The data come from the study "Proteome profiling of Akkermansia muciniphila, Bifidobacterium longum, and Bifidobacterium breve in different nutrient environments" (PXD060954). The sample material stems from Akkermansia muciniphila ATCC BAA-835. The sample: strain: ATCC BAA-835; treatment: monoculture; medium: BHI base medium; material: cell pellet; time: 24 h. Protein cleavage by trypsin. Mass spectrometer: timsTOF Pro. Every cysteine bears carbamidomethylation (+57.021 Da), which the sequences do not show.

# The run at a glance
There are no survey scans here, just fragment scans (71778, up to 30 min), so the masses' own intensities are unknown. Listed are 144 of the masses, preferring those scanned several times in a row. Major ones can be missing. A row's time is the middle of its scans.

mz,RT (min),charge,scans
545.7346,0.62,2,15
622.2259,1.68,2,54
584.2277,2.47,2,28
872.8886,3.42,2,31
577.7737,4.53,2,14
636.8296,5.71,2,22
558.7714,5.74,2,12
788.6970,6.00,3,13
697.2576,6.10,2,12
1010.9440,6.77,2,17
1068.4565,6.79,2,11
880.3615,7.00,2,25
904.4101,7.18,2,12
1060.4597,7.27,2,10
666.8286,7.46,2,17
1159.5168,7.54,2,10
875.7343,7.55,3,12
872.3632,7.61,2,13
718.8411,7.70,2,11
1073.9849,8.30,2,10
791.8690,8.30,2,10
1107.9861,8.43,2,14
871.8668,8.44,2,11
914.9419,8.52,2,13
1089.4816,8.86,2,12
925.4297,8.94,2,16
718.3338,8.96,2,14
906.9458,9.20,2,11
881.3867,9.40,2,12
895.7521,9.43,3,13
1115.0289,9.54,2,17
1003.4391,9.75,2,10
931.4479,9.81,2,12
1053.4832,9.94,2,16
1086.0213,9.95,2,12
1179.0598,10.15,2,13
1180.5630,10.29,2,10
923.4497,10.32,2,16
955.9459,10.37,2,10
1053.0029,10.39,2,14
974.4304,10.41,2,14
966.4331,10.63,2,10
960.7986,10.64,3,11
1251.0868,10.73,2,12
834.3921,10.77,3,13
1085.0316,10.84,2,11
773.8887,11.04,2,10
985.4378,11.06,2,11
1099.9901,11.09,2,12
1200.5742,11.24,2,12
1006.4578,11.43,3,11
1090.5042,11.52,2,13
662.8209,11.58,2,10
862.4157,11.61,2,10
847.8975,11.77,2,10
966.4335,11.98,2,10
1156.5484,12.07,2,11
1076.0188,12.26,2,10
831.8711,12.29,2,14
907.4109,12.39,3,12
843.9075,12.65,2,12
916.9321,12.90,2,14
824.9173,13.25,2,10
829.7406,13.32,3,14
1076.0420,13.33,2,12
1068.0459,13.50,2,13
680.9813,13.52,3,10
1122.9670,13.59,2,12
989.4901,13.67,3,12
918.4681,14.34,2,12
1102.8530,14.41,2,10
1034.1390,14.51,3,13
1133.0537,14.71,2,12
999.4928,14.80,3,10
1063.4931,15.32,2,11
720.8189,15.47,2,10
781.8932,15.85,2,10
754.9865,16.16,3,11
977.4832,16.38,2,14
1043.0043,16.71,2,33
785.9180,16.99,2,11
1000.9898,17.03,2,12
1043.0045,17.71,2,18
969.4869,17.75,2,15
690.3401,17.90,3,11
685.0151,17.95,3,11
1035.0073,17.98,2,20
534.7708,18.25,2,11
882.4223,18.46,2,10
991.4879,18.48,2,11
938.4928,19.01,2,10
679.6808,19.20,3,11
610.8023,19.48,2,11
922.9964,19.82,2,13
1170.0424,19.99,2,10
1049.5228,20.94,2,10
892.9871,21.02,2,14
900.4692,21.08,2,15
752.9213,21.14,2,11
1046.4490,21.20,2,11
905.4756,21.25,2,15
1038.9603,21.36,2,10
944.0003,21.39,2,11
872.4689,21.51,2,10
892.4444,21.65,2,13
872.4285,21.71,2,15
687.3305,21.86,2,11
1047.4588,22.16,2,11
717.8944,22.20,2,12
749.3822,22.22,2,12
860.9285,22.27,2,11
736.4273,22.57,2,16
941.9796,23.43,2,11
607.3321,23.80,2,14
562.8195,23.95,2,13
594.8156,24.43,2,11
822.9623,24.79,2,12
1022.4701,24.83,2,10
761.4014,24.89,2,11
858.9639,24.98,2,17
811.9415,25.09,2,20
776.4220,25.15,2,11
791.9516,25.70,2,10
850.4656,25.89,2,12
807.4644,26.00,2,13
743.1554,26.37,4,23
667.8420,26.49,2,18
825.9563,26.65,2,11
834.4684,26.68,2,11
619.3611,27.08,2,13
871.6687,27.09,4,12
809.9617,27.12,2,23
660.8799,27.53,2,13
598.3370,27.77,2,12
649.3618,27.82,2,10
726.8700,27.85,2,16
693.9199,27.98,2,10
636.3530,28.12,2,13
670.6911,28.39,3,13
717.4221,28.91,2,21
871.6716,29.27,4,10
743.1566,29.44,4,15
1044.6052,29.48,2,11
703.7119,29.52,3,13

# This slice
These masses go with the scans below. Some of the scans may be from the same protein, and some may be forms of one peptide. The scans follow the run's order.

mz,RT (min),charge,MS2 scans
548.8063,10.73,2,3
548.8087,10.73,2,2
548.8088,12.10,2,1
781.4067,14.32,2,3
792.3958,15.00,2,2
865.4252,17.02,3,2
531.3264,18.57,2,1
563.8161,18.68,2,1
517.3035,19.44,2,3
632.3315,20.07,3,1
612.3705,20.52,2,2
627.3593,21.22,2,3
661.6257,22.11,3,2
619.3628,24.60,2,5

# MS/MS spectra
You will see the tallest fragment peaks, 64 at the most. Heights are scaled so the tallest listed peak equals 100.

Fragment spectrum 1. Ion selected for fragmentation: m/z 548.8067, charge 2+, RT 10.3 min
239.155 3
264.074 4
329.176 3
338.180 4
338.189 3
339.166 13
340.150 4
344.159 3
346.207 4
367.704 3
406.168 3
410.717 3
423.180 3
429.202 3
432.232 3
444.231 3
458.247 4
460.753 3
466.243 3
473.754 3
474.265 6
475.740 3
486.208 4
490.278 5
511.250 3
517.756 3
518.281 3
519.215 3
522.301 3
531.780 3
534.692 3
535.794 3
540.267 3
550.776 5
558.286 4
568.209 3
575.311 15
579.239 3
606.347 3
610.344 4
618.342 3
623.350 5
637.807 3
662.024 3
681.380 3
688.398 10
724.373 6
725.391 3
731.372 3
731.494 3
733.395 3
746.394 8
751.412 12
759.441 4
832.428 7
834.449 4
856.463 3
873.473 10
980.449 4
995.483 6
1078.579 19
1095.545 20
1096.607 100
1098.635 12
Candidate: LHSALSLAER (prob. 35%)
From: HlyC/CorC family transporter (Amuc_0381, B2UNA8), if the peptide is right
Fragment annotation:
575.311	y5
688.398	y6
759.441	y7
338.180	b3
522.301	b5
558.286	y5-NH3
1096.607	prec

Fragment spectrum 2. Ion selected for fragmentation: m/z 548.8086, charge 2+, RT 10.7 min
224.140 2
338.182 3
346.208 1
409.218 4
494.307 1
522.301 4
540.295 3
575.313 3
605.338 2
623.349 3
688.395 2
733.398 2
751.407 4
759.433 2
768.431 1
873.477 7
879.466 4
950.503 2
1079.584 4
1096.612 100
Candidate: LHSALSLAER (prob. 75%)
From: HlyC/CorC family transporter (Amuc_0381, B2UNA8), if the peptide is right
Fragment annotation:
575.313	y5
688.395	y6
759.433	y7
338.182	b3
409.218	b4
522.301	b5
494.307	a5
540.295	prec-NH3^2+
1096.612	prec

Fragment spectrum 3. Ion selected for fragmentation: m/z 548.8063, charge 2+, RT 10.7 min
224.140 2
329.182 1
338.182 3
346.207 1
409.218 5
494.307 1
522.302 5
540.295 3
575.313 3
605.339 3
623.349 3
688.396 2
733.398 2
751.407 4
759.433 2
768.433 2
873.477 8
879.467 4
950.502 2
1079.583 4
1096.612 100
Candidate: LHSALSLAER (prob. 75%)
From: HlyC/CorC family transporter (Amuc_0381, B2UNA8), if the peptide is right
Fragment annotation:
575.313	y5
688.396	y6
759.433	y7
338.182	b3
409.218	b4
522.302	b5
494.307	a5
540.295	prec-NH3^2+
1096.612	prec

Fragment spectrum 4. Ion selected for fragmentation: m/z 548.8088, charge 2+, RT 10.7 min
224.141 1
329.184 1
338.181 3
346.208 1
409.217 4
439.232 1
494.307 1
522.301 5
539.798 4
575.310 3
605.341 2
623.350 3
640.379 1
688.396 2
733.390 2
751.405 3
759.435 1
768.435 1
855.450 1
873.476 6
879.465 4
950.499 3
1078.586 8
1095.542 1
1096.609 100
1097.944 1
Candidate: LHSALSLAER (prob. 70%)
From: HlyC/CorC family transporter (Amuc_0381, B2UNA8), if the peptide is right
Fragment annotation:
575.310	y5
688.396	y6
759.435	y7
338.181	b3
409.217	b4
522.301	b5
494.307	a5
539.798	prec-H2O^2+
1096.609	prec

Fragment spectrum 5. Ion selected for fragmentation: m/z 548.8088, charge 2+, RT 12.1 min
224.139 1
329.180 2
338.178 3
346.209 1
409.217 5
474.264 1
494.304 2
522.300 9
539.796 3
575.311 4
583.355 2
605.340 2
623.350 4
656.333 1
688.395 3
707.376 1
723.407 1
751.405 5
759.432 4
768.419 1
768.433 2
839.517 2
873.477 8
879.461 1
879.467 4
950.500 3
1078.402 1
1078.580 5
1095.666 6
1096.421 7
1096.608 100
Candidate: LHSALSLAER (prob. 60%)
From: HlyC/CorC family transporter (Amuc_0381, B2UNA8), if the peptide is right
Fragment annotation:
575.311	y5
688.395	y6
759.432	y7
338.178	b3
409.217	b4
522.300	b5
494.304	a5
539.796	prec-H2O^2+
1096.608	prec

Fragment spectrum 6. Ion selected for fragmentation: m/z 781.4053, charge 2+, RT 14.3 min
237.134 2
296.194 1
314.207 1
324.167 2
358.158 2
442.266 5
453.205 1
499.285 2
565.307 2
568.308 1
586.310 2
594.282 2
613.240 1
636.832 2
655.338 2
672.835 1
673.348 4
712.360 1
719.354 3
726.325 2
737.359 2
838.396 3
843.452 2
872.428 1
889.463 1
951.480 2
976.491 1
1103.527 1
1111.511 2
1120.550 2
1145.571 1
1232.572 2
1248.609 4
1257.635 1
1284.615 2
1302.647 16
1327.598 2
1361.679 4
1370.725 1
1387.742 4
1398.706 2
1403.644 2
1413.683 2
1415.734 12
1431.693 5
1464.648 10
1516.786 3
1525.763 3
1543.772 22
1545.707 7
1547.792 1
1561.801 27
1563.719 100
Candidate: unassigned
Several fragments fit a peptide of similar m/z: VHSECLTGDVFGSR, charge 2, m/z 782.36; its peaks: b2 237.134, b3 324.167, y5 565.307, b5 613.240, b6 726.325, y7 737.359, y12 1327.598, y13 1464.648

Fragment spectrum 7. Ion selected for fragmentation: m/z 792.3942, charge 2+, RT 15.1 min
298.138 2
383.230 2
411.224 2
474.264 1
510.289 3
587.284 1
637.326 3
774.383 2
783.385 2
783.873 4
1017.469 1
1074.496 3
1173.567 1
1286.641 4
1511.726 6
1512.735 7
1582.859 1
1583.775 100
Candidate: none found

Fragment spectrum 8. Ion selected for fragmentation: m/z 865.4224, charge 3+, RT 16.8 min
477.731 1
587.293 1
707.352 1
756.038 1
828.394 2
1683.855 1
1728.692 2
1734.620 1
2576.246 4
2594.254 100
Candidate: LTDSGIGMHVGPVFQTPQSHGCIR (prob. 60%)
From: ErfK/YbiS/YcfS/YnhG family protein (Amuc_0905, B2UQK2), if the peptide is right
Fragment annotation:
477.731	y8^2+
587.293	b6
2594.254	prec

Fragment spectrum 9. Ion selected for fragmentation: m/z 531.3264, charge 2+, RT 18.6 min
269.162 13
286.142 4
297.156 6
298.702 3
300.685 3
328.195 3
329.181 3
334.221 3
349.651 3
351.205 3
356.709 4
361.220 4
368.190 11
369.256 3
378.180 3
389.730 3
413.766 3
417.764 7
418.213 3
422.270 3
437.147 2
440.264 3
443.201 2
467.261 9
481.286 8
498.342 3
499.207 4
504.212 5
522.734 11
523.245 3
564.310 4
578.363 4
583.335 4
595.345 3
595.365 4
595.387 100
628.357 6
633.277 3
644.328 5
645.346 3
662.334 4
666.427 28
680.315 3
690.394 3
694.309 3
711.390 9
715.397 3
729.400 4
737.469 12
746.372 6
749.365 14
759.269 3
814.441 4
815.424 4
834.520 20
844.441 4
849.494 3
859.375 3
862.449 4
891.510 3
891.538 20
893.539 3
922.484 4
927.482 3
Candidate: unknown
Several fragments fit a peptide of similar m/z: RPLNFTLSSLEDAK, charge 3, m/z 530.95; its peaks: b4 481.286, b5 628.357, y6 662.334, b6 729.400, y7 749.365, y8 862.449

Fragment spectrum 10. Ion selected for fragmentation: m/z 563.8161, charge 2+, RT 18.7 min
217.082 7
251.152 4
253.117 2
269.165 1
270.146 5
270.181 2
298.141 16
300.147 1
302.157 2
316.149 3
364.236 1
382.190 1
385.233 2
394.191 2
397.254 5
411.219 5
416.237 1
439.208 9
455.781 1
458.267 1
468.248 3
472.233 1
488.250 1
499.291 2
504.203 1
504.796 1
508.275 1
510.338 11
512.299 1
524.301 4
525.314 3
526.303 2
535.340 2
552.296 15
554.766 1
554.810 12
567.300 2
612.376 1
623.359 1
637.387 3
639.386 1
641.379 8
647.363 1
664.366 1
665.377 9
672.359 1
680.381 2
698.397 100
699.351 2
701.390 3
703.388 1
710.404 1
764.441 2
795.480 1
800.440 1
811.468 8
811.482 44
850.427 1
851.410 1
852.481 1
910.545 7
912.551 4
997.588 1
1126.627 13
Candidate: ESVIGMLHIK (prob. 99%)
From: HlyC/CorC family transporter (Amuc_0381, B2UNA8)
Fragment annotation:
397.254	y3
510.338	y4
641.379	y5
698.397	y6
811.482	y7
910.545	y8
455.781	y8^2+
997.588	y9
499.291	y9^2+
217.082	b2
316.149	b3
298.141	b3-H2O
411.219	b4-H2O
468.248	b5-H2O
554.810	prec-H2O^2+
1126.627	prec
270.181	int(VIG)
364.236	int(LHI)
382.190	int(MLH)
439.208	int(GMLH)

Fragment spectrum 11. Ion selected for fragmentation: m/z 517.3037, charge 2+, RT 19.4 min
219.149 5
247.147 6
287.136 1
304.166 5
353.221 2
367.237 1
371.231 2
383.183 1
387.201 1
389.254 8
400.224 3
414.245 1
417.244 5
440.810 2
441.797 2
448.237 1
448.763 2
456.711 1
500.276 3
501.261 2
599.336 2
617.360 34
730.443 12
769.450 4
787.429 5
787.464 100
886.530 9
Candidate: FVGLVTLER (prob. 99%)
From: HlyC/CorC family transporter (Amuc_0381, B2UNA8)
Fragment annotation:
787.464	y7
886.530	y8
247.147	b2
304.166	b3
417.244	b4
617.360	b6
730.443	b7
287.136	y2-NH3
400.224	y3-NH3
500.276	y4-H2O
501.261	y4-NH3
599.336	y5-H2O
769.450	y7-H2O
219.149	a2
389.254	a4

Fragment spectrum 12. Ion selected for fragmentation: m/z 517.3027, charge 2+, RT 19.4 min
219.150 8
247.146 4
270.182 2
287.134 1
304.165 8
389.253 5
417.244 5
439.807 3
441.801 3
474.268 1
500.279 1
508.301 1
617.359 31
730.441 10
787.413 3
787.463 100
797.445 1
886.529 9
The same precursor as scan 11 and at about the same time. Shared peaks include that scan's b2, b3, b4, b6, b7, y7 and y8.
Candidate: FVGLVTLER (prob. 99%)
From: HlyC/CorC family transporter (Amuc_0381, B2UNA8)
Fragment annotation:
787.463	y7
886.529	y8
247.146	b2
304.165	b3
417.244	b4
617.359	b6
730.441	b7
287.134	y2-NH3
500.279	y4-H2O
219.150	a2
389.253	a4
508.301	prec-H2O^2+
270.182	int(VGL)

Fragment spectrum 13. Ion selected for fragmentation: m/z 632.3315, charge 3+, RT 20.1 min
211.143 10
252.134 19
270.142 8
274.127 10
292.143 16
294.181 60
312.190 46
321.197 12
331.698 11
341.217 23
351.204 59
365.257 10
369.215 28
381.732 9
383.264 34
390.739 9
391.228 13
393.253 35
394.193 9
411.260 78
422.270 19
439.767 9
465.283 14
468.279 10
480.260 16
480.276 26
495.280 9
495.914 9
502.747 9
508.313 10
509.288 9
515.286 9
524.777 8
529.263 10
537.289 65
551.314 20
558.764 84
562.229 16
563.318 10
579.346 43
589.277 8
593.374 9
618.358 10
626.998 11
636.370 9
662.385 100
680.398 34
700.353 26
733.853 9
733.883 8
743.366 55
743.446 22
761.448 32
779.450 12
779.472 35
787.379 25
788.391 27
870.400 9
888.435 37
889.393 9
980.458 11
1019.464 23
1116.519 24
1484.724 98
Candidate: PLTVPATVPMTSYGPHAR (prob. 99%)
From: ErfK/YbiS/YcfS/YnhG family protein (Amuc_0905, B2UQK2)
Fragment annotation:
480.276	y4
537.289	y5
700.353	y6
787.379	y7
394.193	y7^2+
888.435	y8
1019.464	y9
1116.519	y10
558.764	y10^2+
1484.724	y14
211.143	b2
312.190	b3
411.260	b4
508.313	b5
579.346	b6
680.398	b7
779.472	b8
733.853	y14-H2O^2+
294.181	b3-H2O
393.253	b4-H2O
662.385	b7-H2O
761.448	b8-H2O
383.264	a4
252.134	int(PAT-H2O)
270.142	int(PAT)
369.215	int(TVPA)

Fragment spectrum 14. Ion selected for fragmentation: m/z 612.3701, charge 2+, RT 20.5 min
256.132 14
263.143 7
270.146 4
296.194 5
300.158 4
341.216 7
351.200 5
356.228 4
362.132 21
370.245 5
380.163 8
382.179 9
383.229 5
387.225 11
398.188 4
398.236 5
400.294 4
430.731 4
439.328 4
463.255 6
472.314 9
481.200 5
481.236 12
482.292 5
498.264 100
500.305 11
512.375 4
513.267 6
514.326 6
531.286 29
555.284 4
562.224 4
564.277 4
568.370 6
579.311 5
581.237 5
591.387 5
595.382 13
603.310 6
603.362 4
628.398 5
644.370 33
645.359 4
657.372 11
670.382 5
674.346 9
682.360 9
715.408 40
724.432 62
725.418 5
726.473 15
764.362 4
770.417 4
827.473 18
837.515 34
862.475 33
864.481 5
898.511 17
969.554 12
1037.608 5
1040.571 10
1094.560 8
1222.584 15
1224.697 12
Candidate: VSSILLLPPER (prob. 90%)
From: HlyC/CorC family transporter (Amuc_0381, B2UNA8)
Fragment annotation:
498.264	y4
724.432	y6
837.515	y7
387.225	b4
500.305	b5
726.473	b7
481.236	y4-NH3
482.292	b5-H2O
595.382	b6-H2O
472.314	a5
603.362	prec-H2O^2+
Likely co-fragmented peptide: LAAAAGLPNWIK, charge 2, m/z 612.86; its peaks: b5 398.236, y5 657.372, y7 827.473, y8 898.511

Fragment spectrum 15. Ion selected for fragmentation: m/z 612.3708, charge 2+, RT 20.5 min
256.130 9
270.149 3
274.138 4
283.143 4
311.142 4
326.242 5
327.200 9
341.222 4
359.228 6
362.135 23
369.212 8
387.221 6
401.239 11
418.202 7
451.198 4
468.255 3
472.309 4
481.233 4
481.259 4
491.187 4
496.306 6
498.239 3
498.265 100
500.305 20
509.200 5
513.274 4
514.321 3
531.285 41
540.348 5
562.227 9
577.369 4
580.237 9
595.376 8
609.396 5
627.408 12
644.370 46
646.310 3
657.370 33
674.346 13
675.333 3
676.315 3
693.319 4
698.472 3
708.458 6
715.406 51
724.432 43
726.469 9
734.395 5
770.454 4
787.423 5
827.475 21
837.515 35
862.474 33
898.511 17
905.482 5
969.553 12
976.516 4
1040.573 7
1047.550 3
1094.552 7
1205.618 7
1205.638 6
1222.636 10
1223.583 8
Same precursor as scan 14 and at about the same time. Shared peaks include that scan's b4, b5, b7, y4, y6 and y7.
Candidate: VSSILLLPPER (prob. 90%)
From: HlyC/CorC family transporter (Amuc_0381, B2UNA8)
Fragment annotation:
498.265	y4
724.432	y6
837.515	y7
274.138	b3
387.221	b4
500.305	b5
726.469	b7
481.233	y4-NH3
256.130	b3-H2O
369.212	b4-H2O
595.376	b6-H2O
708.458	b7-H2O
359.228	a4
472.309	a5
401.239	int(SSIL)
Likely co-fragmented peptide: LAAAAGLPNWIK, charge 2, m/z 612.86; its peaks: b4 327.200, y5 657.370, y6 770.454, y7 827.475, y8 898.511, y9 969.553

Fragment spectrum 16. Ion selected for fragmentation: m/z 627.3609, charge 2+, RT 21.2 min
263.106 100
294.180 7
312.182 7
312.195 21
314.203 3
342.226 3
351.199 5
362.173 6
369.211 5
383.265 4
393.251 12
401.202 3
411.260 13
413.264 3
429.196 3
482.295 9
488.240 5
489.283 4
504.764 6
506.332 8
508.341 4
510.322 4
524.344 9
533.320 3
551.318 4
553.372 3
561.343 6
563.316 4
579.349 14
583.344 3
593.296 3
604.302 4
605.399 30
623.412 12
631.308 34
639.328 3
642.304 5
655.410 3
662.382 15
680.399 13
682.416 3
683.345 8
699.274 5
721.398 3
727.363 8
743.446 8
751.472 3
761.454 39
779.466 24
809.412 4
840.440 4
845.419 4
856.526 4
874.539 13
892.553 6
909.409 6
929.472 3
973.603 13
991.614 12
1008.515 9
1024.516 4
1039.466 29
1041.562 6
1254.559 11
Candidate: IVPLTVPATVPM[Oxidation] (prob. 75%) / IVPLTVPATVP[Oxidation]M (prob. 10%)
From: ErfK/YbiS/YcfS/YnhG family protein (Amuc_0905, B2UQK2)
Fragment annotation, assuming the first:
263.106	y2
362.173	y3
631.308	y6
1041.562	y10
524.344	b5
623.412	b6
892.553	b9
991.614	b10
506.332	b5-H2O
605.399	b6-H2O
874.539	b9-H2O
973.603	b10-H2O
369.211	int(TVPA)
411.260	int(VPLT)
579.349	int(PLTVPA)

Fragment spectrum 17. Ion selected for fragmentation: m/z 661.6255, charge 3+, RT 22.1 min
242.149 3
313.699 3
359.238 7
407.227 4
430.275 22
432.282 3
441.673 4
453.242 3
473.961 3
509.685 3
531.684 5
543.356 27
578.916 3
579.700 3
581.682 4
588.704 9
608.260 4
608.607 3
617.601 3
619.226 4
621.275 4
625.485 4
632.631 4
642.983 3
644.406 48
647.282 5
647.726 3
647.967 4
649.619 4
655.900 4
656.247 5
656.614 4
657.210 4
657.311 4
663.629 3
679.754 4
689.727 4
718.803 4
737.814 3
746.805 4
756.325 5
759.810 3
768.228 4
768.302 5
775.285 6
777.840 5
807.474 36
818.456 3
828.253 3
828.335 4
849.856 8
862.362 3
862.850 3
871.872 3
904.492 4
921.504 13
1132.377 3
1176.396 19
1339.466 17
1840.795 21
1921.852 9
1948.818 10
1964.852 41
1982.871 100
Candidate: none found

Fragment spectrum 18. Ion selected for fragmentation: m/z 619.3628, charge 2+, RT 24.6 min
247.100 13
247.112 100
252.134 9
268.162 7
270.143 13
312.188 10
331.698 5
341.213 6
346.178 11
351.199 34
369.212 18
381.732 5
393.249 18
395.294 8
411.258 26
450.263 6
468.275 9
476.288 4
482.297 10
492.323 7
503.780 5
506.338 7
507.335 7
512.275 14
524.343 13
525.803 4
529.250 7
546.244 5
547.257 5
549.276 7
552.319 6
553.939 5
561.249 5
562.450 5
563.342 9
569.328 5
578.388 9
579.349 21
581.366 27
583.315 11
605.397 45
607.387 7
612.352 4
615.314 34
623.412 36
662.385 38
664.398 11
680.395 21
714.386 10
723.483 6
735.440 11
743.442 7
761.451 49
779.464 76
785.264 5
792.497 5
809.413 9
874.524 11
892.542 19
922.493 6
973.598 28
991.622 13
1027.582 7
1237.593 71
Candidate: IVPLTVPATVPM (prob. 70%)
From: ErfK/YbiS/YcfS/YnhG family protein (Amuc_0905, B2UQK2), if the peptide is right
Fragment annotation:
247.112	y2
346.178	y3
615.314	y6
714.386	y7
524.343	b5
623.412	b6
892.542	b9
991.622	b10
506.338	b5-H2O
605.397	b6-H2O
874.524	b9-H2O
973.598	b10-H2O
252.134	int(PAT-H2O)
270.143	int(PAT)
369.212	int(TVPA)
411.258	int(VPLT)
579.349	int(PLTVPA)

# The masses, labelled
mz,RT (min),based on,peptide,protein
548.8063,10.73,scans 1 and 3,LHSALSLAER (uncertain),"HlyC/CorC family transporter (B2UNA8), if the peptide is right"
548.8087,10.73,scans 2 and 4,LHSALSLAER (uncertain),"HlyC/CorC family transporter (B2UNA8), if the peptide is right"
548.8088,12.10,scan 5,LHSALSLAER (uncertain),"HlyC/CorC family transporter (B2UNA8), if the peptide is right"
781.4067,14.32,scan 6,unassigned,-
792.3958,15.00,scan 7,unassigned,-
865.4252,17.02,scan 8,LTDSGIGMHVGPVFQTPQSHGCIR (uncertain),"ErfK/YbiS/YcfS/YnhG family protein (B2UQK2), if the peptide is right"
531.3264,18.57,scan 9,unassigned,-
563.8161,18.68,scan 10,ESVIGMLHIK,HlyC/CorC family transporter (B2UNA8)
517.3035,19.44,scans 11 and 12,FVGLVTLER,HlyC/CorC family transporter (B2UNA8)
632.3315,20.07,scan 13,PLTVPATVPMTSYGPHAR,ErfK/YbiS/YcfS/YnhG family protein (B2UQK2)
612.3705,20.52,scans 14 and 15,VSSILLLPPER,HlyC/CorC family transporter (B2UNA8)
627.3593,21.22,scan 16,IVPLTVPATVPM[Oxidation] (site uncertain),ErfK/YbiS/YcfS/YnhG family protein (B2UQK2)
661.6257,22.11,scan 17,unassigned,-
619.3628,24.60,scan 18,IVPLTVPATVPM (uncertain),"ErfK/YbiS/YcfS/YnhG family protein (B2UQK2), if the peptide is right"

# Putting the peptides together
- Scans 10, 11, 12, 14 and 15: 3 peptides of HlyC/CorC family transporter (Amuc_0381, B2UNA8). These scans cover residues 261-270, 325-333 and 421-431 of its 444 residues. Scans 1, 2, 3, 4 and 5 may belong here too.
- Scans 13 and 16: 2 peptides of ErfK/YbiS/YcfS/YnhG family protein (Amuc_0905, B2UQK2). These scans cover residues 30-49 of its 187 residues. Scans 8 and 18 may belong here too.